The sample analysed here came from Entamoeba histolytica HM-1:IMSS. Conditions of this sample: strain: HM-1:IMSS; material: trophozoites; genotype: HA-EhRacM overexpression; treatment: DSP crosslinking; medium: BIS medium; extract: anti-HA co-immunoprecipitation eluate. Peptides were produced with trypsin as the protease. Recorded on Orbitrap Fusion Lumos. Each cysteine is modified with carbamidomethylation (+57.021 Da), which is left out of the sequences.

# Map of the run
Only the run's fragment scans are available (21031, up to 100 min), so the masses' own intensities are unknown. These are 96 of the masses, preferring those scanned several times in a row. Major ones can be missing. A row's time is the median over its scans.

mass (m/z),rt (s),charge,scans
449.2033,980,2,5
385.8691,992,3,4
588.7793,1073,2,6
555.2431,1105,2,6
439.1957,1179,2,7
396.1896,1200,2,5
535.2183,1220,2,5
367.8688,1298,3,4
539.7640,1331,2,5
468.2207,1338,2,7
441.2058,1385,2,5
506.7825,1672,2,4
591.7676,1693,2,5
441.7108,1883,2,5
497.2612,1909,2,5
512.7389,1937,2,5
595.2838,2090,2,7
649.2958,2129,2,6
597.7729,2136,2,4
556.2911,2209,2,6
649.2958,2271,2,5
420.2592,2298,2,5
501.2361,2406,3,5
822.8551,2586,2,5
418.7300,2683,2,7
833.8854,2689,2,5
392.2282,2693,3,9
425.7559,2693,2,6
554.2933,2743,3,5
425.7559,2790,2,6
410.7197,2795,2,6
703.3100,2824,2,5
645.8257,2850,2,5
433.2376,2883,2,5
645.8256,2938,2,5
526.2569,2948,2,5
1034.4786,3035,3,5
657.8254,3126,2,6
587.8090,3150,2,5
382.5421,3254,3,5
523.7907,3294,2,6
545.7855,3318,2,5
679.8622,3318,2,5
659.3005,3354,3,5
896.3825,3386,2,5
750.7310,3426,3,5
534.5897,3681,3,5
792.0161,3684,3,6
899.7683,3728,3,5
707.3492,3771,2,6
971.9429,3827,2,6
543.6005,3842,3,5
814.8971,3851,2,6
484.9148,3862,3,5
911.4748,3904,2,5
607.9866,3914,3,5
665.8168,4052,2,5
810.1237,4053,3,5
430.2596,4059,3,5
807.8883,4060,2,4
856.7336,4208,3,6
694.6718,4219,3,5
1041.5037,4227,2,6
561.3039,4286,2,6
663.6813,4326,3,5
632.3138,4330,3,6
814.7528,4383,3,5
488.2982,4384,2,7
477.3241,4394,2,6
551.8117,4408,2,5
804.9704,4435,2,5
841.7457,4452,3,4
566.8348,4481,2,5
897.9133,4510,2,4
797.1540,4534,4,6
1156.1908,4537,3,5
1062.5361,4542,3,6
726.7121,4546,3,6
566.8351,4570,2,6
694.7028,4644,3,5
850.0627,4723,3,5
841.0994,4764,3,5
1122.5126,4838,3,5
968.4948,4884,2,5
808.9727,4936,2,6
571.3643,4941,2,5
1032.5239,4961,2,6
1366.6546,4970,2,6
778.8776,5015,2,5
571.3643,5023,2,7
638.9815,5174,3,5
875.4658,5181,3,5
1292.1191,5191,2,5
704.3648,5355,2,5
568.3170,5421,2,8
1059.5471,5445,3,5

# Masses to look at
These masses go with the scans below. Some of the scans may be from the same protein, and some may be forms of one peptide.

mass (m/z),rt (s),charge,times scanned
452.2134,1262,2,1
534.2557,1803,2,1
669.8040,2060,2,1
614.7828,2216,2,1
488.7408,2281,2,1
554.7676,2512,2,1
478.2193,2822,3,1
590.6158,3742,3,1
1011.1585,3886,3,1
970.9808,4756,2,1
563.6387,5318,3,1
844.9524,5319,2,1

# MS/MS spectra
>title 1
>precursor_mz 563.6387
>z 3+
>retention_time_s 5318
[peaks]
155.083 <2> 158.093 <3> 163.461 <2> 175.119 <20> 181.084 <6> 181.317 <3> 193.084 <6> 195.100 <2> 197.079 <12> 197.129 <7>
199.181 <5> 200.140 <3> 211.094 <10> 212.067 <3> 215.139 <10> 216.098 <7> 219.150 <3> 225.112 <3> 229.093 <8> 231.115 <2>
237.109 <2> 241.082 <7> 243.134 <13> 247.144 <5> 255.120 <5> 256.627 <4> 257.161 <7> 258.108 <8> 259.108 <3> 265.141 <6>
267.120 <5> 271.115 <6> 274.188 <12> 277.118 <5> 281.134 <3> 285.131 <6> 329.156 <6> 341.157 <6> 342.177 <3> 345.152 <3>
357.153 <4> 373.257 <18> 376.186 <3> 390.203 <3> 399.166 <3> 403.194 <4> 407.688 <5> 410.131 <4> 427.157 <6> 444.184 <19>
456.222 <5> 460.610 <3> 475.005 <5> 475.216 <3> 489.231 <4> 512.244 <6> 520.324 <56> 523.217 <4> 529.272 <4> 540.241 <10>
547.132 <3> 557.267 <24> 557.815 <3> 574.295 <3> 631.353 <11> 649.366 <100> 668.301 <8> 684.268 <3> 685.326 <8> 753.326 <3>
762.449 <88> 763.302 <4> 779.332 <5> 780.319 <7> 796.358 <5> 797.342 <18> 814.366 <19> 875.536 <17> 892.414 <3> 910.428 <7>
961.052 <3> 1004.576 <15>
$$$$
Sequence: TNNNIQEIIEFVVR, 99%
From: Rab family GTPase (EHI_024680, A0A8U0WPH8)
Peak identities: 175.119 [y1 +R] | 274.188 [y2 +V] | 373.257 [y3 +V] | 520.324 [y4 +F] | 649.366 [y5 +E] | 762.449 [y6 +I] | 875.536 [y7 +I] | 1004.576 [y8 +E] | 216.098 [b2 +TN] | 444.184 [b4 +NN] | 557.267 [b5 +I] | 685.326 [b6 +Q] | 814.366 [b7 +E] | 158.093 [y1-NH3] | 257.161 [y2-NH3] | 631.353 [y5-H2O] | 557.815 [y9-H2O++] | 427.157 [b4-NH3] | 540.241 [b5-NH3] | 668.301 [b6-NH3] | 796.358 [b7-H2O] | 797.342 [b7-NH3] | 910.428 [b8-NH3] | 529.272 [a5] | 215.139 [int EI-CO] | 219.150 [int FV-CO] | 229.093 [int NN] | 243.134 [int EI] | 247.144 [int FV] | 258.108 [int QE] | 259.108 [int EF-H2O] | 277.118 [int EF] | 342.177 [int NNI] | 376.186 [int EFV] | 390.203 [int IEF] | 456.222 [int NNNI]

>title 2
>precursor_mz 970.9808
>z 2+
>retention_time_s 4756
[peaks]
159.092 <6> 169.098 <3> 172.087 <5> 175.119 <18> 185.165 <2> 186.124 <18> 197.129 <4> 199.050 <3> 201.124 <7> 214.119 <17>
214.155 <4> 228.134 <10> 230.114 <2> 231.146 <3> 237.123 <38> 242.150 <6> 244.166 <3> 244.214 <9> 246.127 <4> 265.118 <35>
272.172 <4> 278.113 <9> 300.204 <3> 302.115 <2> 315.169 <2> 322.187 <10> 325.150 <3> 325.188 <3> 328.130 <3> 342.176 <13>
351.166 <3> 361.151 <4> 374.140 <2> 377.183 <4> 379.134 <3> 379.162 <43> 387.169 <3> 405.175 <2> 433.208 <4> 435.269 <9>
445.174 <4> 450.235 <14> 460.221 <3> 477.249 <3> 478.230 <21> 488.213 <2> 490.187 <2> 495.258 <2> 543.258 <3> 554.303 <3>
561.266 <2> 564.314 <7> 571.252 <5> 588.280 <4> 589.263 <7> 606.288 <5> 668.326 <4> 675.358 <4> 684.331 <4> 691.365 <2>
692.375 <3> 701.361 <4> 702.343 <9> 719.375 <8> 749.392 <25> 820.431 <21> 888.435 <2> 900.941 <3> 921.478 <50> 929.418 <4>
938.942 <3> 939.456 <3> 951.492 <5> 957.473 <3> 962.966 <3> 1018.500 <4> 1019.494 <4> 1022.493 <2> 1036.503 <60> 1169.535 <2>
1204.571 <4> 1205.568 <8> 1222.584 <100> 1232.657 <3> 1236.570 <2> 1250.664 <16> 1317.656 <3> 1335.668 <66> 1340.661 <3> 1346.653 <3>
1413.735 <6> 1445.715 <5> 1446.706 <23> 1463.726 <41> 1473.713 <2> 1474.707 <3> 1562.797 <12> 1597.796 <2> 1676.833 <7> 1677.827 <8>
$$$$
Sequence: TYNVQLWDTAGQEIFR, 99%
From: Rab family GTPase (EHI_024680, A0A8U0WPH8)
Peak identities: 175.119 [y1 +R] | 322.187 [y2 +F] | 435.269 [y3 +I] | 564.314 [y4 +E] | 692.375 [y5 +Q] | 749.392 [y6 +G] | 820.431 [y7 +A] | 921.478 [y8 +T] | 1036.503 [y9 +D] | 1222.584 [y10 +W] | 1335.668 [y11 +L] | 1463.726 [y12 +Q] | 1562.797 [y13 +V] | 1676.833 [y14 +N] | 265.118 [b2 +TY] | 379.162 [b3 +N] | 478.230 [b4 +V] | 606.288 [b5 +Q] | 719.375 [b6 +L] | 1018.500 [y9-H2O] | 1204.571 [y10-H2O] | 1205.568 [y10-NH3] | 1317.656 [y11-H2O] | 1445.715 [y12-H2O] | 1446.706 [y12-NH3] | 361.151 [b3-H2O] | 460.221 [b4-H2O] | 588.280 [b5-H2O] | 589.263 [b5-NH3] | 701.361 [b6-H2O] | 702.343 [b6-NH3] | 237.123 [a2] | 351.166 [a3] | 450.235 [a4] | 186.124 [int NV-CO] | 214.119 [int NV] | 214.155 [int QL-CO] | 228.134 [int VQ] | 230.114 [int TAG] | 242.150 [int QL] | 278.113 [int YN] | 302.115 [int WD] | 342.176 [int NVQ] | 377.183 [int YNV] | 543.258 [int QLWD] | 159.092 [Imm-W] | 1677.827 [y14 M+1]

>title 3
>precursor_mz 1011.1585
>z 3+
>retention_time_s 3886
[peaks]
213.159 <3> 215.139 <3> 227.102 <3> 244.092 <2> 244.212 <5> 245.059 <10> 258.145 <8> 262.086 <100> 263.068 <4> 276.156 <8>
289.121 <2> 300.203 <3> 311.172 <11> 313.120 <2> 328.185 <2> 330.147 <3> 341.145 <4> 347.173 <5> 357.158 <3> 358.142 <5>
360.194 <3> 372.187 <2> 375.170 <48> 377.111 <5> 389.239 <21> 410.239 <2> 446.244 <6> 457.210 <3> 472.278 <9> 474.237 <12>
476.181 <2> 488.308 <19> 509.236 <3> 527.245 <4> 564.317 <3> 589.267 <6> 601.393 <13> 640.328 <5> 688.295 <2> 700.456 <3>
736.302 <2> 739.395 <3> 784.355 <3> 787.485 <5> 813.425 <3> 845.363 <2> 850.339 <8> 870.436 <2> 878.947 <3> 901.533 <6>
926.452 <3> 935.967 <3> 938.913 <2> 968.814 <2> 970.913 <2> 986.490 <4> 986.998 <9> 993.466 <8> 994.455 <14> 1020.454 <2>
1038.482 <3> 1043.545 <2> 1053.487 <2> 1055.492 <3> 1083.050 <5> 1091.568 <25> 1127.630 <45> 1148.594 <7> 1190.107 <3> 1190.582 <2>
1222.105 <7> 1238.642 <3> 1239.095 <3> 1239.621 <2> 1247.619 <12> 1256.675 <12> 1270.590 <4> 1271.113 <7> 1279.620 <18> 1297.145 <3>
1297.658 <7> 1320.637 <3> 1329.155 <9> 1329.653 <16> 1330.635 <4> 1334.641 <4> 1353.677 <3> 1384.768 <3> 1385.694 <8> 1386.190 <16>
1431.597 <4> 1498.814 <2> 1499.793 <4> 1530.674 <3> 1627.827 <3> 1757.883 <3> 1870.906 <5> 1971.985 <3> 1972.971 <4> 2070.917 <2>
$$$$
Sequence: NM(+15.99)LVDM(+15.99)NPLTNEENKEPENSVIVLEK, 99%
From: Rab family GTPase (EHI_024680, A0A8U0WPH8)
Peak identities: 276.156 [y2 +EK] | 389.239 [y3 +L] | 488.308 [y4 +V] | 601.393 [y5 +I] | 700.456 [y6 +V] | 787.485 [y7 +S] | 901.533 [y8 +N] | 1127.630 [y10 +PE] | 564.317 [y10++] | 1256.675 [y11 +E] | 1384.768 [y12 +K] | 1498.814 [y13 +N] | 878.947 [y15++ +EE] | 935.967 [y16++ +N] | 1971.985 [y17 +T] | 986.490 [y17++] | 1091.568 [y19++ +PL] | 1148.594 [y20++ +N] | 1222.105 [y21++ +M(+15.99)] | 1279.620 [y22++ +D] | 1329.155 [y23++ +V] | 1385.694 [y24++ +L] | 262.086 [b2 +NM(+15.99)] | 375.170 [b3 +L] | 474.237 [b4 +V] | 589.267 [b5 +D] | 736.302 [b6 +M(+15.99)] | 850.339 [b7 +N] | 258.145 [y2-H2O] | 870.436 [y15-NH3++] | 1083.050 [y19-NH3++] | 1190.107 [y21-CH4SO++] | 1247.619 [y22-CH4SO++] | 1271.113 [y22-NH3++] | 1297.145 [y23-CH4SO++] | 1320.637 [y23-NH3++] | 245.059 [b2-NH3] | 311.172 [b3-CH4SO] | 357.158 [b3-H2O] | 358.142 [b3-NH3] | 410.239 [b4-CH4SO] | 457.210 [b4-NH3] | 347.173 [a3] | 446.244 [a4] | 213.159 [int LV] | 215.139 [int LT] | 227.102 [int EP] | 244.092 [int NE] | 263.068 [int DM(+15.99)] | 328.185 [int LVD] | 341.145 [int PEN] | 360.194 [int M(+15.99)LV] | 372.187 [int ENK] | 377.111 [int DM(+15.99)N] | 476.181 [int VDM(+15.99)N] | 527.245 [int PENSV] | 640.328 [int PENSVI] | 986.998 [y17++ M+1] | 1297.658 [y23-CH4SO++ M+1] | 1329.653 [y23++ M+1] | 1386.190 [y24++ M+1]

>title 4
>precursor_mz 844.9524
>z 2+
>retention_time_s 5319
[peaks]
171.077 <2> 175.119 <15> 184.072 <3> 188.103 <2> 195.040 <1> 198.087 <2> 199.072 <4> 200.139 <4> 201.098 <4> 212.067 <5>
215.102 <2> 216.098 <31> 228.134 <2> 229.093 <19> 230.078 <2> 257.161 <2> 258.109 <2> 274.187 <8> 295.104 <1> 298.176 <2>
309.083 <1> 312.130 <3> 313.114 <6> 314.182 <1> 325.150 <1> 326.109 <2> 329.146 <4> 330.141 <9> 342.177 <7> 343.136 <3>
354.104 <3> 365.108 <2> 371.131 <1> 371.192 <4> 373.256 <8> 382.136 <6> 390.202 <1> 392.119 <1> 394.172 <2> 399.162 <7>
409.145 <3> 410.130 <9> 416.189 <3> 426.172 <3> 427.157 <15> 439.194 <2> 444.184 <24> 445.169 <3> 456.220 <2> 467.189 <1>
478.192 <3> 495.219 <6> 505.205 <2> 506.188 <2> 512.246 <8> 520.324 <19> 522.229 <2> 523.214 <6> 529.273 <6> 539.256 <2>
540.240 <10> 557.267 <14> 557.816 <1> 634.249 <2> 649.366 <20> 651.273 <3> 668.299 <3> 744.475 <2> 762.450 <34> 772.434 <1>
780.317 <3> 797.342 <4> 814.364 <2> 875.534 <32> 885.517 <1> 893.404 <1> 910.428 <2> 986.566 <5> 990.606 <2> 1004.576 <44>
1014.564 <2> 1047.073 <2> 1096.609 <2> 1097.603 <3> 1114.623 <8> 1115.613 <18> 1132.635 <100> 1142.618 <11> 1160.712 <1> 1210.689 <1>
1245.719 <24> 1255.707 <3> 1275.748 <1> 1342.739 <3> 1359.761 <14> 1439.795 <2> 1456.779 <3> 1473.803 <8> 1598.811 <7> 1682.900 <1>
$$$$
The same neutral mass as scan 1, in a different charge state and at about the same time. Shared peaks include scan 1's y1, y2, y3, y4, y5, y6, y7 and y8.
Sequence: TNNNIQEIIEFVVR, 99%
From: Rab family GTPase (EHI_024680, A0A8U0WPH8)
Peak identities: 175.119 [y1 +R] | 274.187 [y2 +V] | 373.256 [y3 +V] | 520.324 [y4 +F] | 649.366 [y5 +E] | 762.450 [y6 +I] | 875.534 [y7 +I] | 1004.576 [y8 +E] | 1132.635 [y9 +Q] | 1245.719 [y10 +I] | 1359.761 [y11 +N] | 1473.803 [y12 +N] | 216.098 [b2 +TN] | 330.141 [b3 +N] | 444.184 [b4 +N] | 557.267 [b5 +I] | 814.364 [b7 +QE] | 257.161 [y2-NH3] | 986.566 [y8-H2O] | 1114.623 [y9-H2O] | 1115.613 [y9-NH3] | 557.816 [y9-H2O++] | 1342.739 [y11-NH3] | 1456.779 [y12-NH3] | 198.087 [b2-H2O] | 199.072 [b2-NH3] | 312.130 [b3-H2O] | 313.114 [b3-NH3] | 426.172 [b4-H2O] | 427.157 [b4-NH3] | 539.256 [b5-H2O] | 540.240 [b5-NH3] | 668.299 [b6-NH3] | 797.342 [b7-NH3] | 910.428 [b8-NH3] | 188.103 [a2] | 416.189 [a4] | 529.273 [a5] | 200.139 [int NI-CO] | 201.098 [int NN-CO] | 228.134 [int NI] | 229.093 [int NN] | 258.109 [int QE] | 342.177 [int NNI] | 343.136 [int NNN] | 371.192 [int IQE] | 390.202 [int IEF] | 456.220 [int NNNI]

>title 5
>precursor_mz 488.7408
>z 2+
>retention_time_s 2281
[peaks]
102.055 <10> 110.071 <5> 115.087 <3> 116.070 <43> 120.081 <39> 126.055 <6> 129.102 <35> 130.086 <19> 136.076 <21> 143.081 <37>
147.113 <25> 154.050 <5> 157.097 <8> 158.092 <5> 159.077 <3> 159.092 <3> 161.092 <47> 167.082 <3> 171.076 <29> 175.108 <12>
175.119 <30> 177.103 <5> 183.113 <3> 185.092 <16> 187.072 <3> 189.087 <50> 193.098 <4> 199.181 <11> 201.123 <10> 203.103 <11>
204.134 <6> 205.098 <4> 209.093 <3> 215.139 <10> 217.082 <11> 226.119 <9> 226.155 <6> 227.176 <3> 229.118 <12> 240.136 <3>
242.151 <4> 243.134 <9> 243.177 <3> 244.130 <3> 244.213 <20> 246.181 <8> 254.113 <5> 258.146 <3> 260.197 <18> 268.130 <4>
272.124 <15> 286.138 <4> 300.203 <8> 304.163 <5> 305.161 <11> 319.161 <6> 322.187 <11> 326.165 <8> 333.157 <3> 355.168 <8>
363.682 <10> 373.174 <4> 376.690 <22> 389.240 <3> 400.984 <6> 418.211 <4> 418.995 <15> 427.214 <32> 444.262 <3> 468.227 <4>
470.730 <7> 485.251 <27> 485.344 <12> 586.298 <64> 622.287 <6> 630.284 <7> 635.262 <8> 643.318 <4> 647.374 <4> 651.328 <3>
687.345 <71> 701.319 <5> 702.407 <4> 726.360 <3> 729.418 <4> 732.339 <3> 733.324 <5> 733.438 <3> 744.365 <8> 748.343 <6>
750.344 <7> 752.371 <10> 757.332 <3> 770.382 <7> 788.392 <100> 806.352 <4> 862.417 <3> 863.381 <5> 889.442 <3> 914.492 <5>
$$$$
Sequence: STTTTYFR, 99%
From: Rab family GTPase (EHI_024680, A0A8U0WPH8)
Peak identities: 175.119 [y1 +R] | 322.187 [y2 +F] | 485.251 [y3 +Y] | 586.298 [y4 +T] | 687.345 [y5 +T] | 788.392 [y6 +T] | 889.442 [y7 +T] | 189.087 [b2 +ST] | 158.092 [y1-NH3] | 305.161 [y2-NH3] | 468.227 [y3-NH3] | 770.382 [y6-H2O] | 171.076 [b2-H2O] | 272.124 [b3-H2O] | 373.174 [b4-H2O] | 161.092 [a2] | 175.108 [int TT-CO] | 185.092 [int TT-H2O] | 203.103 [int TT] | 120.081 [Imm-F] | 136.076 [Imm-Y]

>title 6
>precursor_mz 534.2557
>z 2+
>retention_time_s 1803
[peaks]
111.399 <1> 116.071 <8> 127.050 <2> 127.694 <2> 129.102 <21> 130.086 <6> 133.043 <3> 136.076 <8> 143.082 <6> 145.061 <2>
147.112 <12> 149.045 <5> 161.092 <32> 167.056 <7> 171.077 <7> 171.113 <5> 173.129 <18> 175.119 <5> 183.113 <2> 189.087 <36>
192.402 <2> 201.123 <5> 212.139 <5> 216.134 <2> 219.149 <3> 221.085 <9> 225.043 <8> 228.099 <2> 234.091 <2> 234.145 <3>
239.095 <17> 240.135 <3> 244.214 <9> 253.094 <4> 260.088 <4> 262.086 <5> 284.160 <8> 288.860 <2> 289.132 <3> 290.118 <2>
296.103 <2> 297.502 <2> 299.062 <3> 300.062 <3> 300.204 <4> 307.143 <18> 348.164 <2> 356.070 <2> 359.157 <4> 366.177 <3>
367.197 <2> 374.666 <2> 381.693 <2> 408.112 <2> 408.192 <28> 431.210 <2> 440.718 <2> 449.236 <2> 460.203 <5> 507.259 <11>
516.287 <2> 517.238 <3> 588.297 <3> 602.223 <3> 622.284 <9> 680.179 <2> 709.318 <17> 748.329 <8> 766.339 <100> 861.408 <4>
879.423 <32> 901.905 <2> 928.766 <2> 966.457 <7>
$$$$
Sequence: TSIGSDVTCK, 99%
From: Rab family GTPase (EHI_024680, A0A8U0WPH8)
Peak identities: 147.112 [y1 +K] | 307.143 [y2 +C] | 408.192 [y3 +T] | 507.259 [y4 +V] | 622.284 [y5 +D] | 709.318 [y6 +S] | 766.339 [y7 +G] | 879.423 [y8 +I] | 966.457 [y9 +S] | 189.087 [b2 +TS] | 129.102 [y1-H2O] | 130.086 [y1-NH3] | 289.132 [y2-H2O] | 290.118 [y2-NH3] | 748.329 [y7-H2O] | 374.666 [y7-H2O++] | 861.408 [y8-H2O] | 431.210 [y8-H2O++] | 171.077 [b2-H2O] | 284.160 [b3-H2O] | 161.092 [a2] | 127.050 [int GS-H2O] | 145.061 [int GS] | 171.113 [int IG] | 173.129 [int SI-CO] | 183.113 [int SI-H2O] | 201.123 [int SI] | 234.091 [int TC-CO] | 260.088 [int GSD] | 262.086 [int TC] | 359.157 [int GSDV] | 133.043 [Imm-C(cam)]

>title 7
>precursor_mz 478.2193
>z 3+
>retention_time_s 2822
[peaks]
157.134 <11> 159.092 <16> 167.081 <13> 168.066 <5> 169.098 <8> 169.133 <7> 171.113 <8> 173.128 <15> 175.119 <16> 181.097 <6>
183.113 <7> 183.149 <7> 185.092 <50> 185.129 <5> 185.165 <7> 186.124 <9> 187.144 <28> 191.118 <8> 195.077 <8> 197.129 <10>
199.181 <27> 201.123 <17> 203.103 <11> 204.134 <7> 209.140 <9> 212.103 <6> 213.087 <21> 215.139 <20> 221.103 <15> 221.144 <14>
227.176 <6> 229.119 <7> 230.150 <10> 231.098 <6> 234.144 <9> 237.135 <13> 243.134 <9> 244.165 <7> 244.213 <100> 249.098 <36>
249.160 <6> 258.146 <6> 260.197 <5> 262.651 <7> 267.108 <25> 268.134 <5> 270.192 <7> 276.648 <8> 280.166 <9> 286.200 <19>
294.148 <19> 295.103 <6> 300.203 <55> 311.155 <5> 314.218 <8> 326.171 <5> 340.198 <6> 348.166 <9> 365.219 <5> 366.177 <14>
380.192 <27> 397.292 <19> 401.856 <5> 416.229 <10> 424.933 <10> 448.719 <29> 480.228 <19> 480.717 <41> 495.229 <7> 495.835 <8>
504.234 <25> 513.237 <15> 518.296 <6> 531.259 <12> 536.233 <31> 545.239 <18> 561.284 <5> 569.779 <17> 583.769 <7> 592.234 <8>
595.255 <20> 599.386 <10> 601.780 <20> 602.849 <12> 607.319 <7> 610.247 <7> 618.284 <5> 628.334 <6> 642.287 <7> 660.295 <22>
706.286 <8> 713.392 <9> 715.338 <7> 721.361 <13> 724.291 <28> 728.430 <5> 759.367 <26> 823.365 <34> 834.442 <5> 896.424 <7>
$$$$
Sequence: ETLEHVEDWM(+15.99)K, 99%
From: Rab family GTPase (EHI_024680, A0A8U0WPH8)
Peak identities: 294.148 [y2 +M(+15.99)K] | 480.228 [y3 +W] | 595.255 [y4 +D] | 724.291 [y5 +E] | 823.365 [y6 +V] | 480.717 [y7++ +H] | 545.239 [y8++ +E] | 601.780 [y9++ +L] | 231.098 [b2 +ET] | 230.150 [y2-CH4SO] | 416.229 [y3-CH4SO] | 531.259 [y4-CH4SO] | 660.295 [y5-CH4SO] | 706.286 [y5-H2O] | 759.367 [y6-CH4SO] | 896.424 [y7-CH4SO] | 448.719 [y7-CH4SO++] | 513.237 [y8-CH4SO++] | 536.233 [y8-H2O++] | 569.779 [y9-CH4SO++] | 213.087 [b2-H2O] | 326.171 [b3-H2O] | 203.103 [a2] | 348.166 [int EHV-H2O] | 366.177 [int EHV] | 380.192 [int LEH] | 159.092 [Imm-W]

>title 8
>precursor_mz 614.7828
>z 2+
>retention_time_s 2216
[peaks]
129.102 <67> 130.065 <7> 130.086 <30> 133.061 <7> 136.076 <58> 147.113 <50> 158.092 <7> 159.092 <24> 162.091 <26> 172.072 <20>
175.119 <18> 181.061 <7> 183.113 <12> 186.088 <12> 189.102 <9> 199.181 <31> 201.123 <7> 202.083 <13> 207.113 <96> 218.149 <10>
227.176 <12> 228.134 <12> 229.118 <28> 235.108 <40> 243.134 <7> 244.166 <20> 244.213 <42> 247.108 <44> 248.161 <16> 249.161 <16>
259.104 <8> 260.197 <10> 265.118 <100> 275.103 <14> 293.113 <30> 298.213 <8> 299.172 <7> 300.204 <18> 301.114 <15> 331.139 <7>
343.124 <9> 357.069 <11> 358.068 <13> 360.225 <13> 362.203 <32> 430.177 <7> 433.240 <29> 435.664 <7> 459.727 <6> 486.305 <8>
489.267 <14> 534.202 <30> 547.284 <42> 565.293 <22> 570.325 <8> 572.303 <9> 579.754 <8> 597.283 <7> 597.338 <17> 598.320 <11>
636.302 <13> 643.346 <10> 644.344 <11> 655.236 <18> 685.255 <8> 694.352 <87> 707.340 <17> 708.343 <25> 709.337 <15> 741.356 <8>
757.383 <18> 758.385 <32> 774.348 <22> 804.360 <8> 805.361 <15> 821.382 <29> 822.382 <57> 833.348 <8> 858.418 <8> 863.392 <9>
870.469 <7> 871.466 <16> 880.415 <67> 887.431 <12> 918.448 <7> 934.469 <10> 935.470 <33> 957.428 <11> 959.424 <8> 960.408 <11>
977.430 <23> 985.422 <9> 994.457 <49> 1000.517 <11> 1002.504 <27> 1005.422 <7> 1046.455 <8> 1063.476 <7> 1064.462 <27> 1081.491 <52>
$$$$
Sequence: FSNGEFNANTK, 99%
From: Rab family GTPase (EHI_024680, A0A8U0WPH8)
Peak identities: 147.113 [y1 +K] | 248.161 [y2 +T] | 362.203 [y3 +N] | 433.240 [y4 +A] | 547.284 [y5 +N] | 694.352 [y6 +F] | 880.415 [y8 +GE] | 994.457 [y9 +N] | 1081.491 [y10 +S] | 235.108 [b2 +FS] | 129.102 [y1-H2O] | 130.086 [y1-NH3] | 863.392 [y8-NH3] | 977.430 [y9-NH3] | 1063.476 [y10-H2O] | 331.139 [b3-H2O] | 207.113 [a2] | 259.104 [int SNG] | 301.114 [int NGE]
Probable second peptide in the scan: EYLNAM(+15.99)ENVK, charge 2, m/z 613.79; its peaks: 293.113 [b2] | 360.225 [y3] | 489.267 [y4] | 636.302 [y5] | 707.340 [y6] | 821.382 [y7] | 934.469 [y8]

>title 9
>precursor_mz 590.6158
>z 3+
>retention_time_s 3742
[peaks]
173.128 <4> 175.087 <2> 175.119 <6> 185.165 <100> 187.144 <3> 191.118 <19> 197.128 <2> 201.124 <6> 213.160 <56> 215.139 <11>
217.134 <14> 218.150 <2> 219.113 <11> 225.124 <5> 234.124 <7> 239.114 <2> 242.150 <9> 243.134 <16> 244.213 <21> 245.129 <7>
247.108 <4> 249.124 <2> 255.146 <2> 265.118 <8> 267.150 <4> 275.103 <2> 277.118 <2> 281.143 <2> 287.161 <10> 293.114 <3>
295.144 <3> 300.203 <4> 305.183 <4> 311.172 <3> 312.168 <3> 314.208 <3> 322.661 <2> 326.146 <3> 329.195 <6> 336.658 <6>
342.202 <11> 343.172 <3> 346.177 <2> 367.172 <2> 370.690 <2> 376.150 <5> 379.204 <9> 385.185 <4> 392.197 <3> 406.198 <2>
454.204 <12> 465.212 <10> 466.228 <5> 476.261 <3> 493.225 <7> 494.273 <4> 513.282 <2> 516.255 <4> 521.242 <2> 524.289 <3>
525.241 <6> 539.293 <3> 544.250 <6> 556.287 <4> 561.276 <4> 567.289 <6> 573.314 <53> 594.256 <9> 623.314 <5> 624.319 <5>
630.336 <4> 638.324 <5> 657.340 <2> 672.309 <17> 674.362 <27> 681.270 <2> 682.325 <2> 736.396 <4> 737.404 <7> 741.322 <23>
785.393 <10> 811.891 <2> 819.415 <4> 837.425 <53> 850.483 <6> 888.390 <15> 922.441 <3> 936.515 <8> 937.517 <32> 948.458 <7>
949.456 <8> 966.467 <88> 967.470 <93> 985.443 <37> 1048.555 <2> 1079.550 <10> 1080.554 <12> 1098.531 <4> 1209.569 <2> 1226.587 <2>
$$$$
Sequence: FASTHQIPFFECSAK, 99%
From: Rab family GTPase (EHI_024680, A0A8U0WPH8)
Peak identities: 218.150 [y2 +AK] | 305.183 [y3 +S] | 465.212 [y4 +C] | 594.256 [y5 +E] | 741.322 [y6 +F] | 888.390 [y7 +F] | 985.443 [y8 +P] | 493.225 [y8++] | 1098.531 [y9 +I] | 1226.587 [y10 +Q] | 682.325 [y11++ +H] | 811.891 [y14++ +AST] | 219.113 [b2 +FA] | 544.250 [b5 +STH] | 672.309 [b6 +Q] | 336.658 [b6++] | 785.393 [b7 +I] | 201.124 [y2-NH3] | 1209.569 [y10-NH3] | 191.118 [a2] | 516.255 [a5]

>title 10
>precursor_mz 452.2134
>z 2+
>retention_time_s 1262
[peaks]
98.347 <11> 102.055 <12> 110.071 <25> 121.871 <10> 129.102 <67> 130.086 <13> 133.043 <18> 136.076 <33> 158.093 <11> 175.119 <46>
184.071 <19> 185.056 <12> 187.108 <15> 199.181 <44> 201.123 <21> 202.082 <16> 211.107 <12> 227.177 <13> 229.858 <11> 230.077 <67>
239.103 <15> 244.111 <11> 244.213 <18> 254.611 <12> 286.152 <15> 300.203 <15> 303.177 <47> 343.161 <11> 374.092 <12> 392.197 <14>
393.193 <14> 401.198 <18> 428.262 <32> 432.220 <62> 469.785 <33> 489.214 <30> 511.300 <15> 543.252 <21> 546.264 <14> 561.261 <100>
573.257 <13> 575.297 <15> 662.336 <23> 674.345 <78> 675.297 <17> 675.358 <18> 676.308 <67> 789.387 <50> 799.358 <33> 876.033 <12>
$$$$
Sequence: NDLEEQR, 99%
From: Rab family GTPase (EHI_024680, A0A8U0WPH8)
Peak identities: 175.119 [y1 +R] | 303.177 [y2 +Q] | 432.220 [y3 +E] | 561.261 [y4 +E] | 674.345 [y5 +L] | 230.077 [b2 +ND] | 343.161 [b3 +L] | 158.093 [y1-NH3] | 286.152 [y2-NH3] | 543.252 [y4-H2O] | 202.082 [a2] | 102.055 [Imm-E]

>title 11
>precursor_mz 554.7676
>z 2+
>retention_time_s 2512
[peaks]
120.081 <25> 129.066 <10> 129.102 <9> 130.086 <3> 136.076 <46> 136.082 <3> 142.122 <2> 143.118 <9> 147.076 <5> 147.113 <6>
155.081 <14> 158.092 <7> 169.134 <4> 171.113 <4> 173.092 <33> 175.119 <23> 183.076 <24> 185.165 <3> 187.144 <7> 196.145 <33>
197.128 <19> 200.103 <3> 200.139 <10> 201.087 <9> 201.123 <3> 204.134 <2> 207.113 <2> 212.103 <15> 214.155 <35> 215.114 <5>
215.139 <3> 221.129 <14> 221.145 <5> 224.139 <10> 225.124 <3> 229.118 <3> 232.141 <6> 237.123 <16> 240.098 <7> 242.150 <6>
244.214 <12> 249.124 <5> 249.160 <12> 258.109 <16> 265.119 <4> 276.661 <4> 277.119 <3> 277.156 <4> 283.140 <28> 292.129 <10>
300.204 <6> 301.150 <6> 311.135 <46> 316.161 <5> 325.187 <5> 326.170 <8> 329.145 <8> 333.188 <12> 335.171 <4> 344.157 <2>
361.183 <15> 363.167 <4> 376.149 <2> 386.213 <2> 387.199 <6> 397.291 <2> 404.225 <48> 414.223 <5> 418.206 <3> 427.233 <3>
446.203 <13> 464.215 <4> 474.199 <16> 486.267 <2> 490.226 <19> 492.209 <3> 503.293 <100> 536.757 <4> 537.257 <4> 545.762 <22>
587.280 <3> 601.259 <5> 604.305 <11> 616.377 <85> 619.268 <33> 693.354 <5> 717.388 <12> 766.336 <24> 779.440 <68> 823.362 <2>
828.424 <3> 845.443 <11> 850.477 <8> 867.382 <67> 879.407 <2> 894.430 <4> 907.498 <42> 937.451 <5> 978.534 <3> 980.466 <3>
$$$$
Sequence: QITFEEGER, 98%
From: Rab family GTPase (EHI_024680, A0A8U0WPH8)
Peak identities: 175.119 [y1 +R] | 361.183 [y3 +GE] | 490.226 [y4 +E] | 619.268 [y5 +E] | 766.336 [y6 +F] | 867.382 [y7 +T] | 980.466 [y8 +I] | 242.150 [b2 +QI] | 158.092 [y1-NH3] | 344.157 [y3-NH3] | 601.259 [y5-H2O] | 224.139 [b2-H2O] | 225.124 [b2-NH3] | 325.187 [b3-H2O] | 326.170 [b3-NH3] | 214.155 [a2] | 545.762 [parent-H2O++] | 120.081 [Imm-F]
Probable second peptide in the scan: EAGAYIVATGR, charge 2, m/z 554.29; its peaks: 201.087 [b2] | 232.141 [y2] | 258.109 [b3] | 329.145 [b4] | 333.188 [y3] | 404.225 [y4] | 492.209 [b5] | 503.293 [y5] | 616.377 [y6] | 779.440 [y7] | 850.477 [y8] | 907.498 [y9] | 978.534 [y10]

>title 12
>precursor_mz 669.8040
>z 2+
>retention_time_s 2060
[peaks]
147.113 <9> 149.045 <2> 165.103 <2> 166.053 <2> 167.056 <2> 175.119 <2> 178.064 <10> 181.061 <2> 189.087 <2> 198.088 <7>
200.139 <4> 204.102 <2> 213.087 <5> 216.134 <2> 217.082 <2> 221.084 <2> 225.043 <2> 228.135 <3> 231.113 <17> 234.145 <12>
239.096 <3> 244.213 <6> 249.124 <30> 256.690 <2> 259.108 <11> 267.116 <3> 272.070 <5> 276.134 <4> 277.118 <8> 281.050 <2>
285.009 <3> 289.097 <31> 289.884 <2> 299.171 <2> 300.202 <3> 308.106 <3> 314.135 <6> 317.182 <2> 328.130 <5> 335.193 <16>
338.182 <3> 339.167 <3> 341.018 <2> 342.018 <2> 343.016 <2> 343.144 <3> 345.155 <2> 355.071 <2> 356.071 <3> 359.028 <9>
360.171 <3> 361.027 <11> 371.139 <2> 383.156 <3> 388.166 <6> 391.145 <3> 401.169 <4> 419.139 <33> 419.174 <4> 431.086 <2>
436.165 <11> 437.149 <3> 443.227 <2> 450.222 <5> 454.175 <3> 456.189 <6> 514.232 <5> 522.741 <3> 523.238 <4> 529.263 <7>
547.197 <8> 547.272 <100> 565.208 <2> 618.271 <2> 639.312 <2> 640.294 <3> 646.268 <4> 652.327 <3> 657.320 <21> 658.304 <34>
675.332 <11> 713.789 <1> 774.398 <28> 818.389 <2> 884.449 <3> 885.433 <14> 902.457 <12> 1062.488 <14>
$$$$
Sequence: EFCQVQPDTSK, 99%
From: Rab family GTPase (EHI_024680, A0A8U0WPH8)
Peak identities: 147.113 [y1 +K] | 234.145 [y2 +S] | 335.193 [y3 +T] | 450.222 [y4 +D] | 547.272 [y5 +P] | 675.332 [y6 +Q] | 774.398 [y7 +V] | 902.457 [y8 +Q] | 1062.488 [y9 +C] | 277.118 [b2 +EF] | 437.149 [b3 +C] | 565.208 [b4 +Q] | 216.134 [y2-H2O] | 317.182 [y3-H2O] | 529.263 [y5-H2O] | 657.320 [y6-H2O] | 658.304 [y6-NH3] | 884.449 [y8-H2O] | 885.433 [y8-NH3] | 522.741 [y9-H2O++] | 523.238 [y9-NH3++] | 259.108 [b2-H2O] | 419.139 [b3-H2O] | 547.197 [b4-H2O] | 646.268 [b5-H2O] | 249.124 [a2] | 189.087 [int TS] | 200.139 [int QV-CO] | 213.087 [int PD] | 217.082 [int DT] | 228.135 [int QV] | 289.097 [int CQ] | 308.106 [int FC] | 314.135 [int PDT] | 388.166 [int CQV] | 401.169 [int PDTS] | 436.165 [int FCQ]

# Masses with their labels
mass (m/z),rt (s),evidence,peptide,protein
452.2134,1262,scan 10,NDLEEQR,Rab family GTPase (A0A8U0WPH8)
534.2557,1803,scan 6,TSIGSDVTCK,Rab family GTPase (A0A8U0WPH8)
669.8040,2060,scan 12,EFCQVQPDTSK,Rab family GTPase (A0A8U0WPH8)
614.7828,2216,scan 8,FSNGEFNANTK,Rab family GTPase (A0A8U0WPH8)
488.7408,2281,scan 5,STTTTYFR,Rab family GTPase (A0A8U0WPH8)
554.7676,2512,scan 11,QITFEEGER,Rab family GTPase (A0A8U0WPH8)
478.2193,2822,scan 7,ETLEHVEDWM(+15.99)K,Rab family GTPase (A0A8U0WPH8)
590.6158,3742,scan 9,FASTHQIPFFECSAK,Rab family GTPase (A0A8U0WPH8)
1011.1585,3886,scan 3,NM(+15.99)LVDM(+15.99)NPLTNEENKEPENSVIVLEK,Rab family GTPase (A0A8U0WPH8)
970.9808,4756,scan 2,TYNVQLWDTAGQEIFR,Rab family GTPase (A0A8U0WPH8)
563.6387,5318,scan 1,TNNNIQEIIEFVVR,Rab family GTPase (A0A8U0WPH8)
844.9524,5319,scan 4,TNNNIQEIIEFVVR,Rab family GTPase (A0A8U0WPH8)

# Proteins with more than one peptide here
- Scans 1, 2, 3, 4, 5, 6, 7, 8, 9, 10, 11 and 12: 11 peptides of Rab family GTPase (EHI_024680, A0A8U0WPH8). These scans cover residues 25-45, 53-76, 91-112, 122-166 and 172-197 of its 212 residues.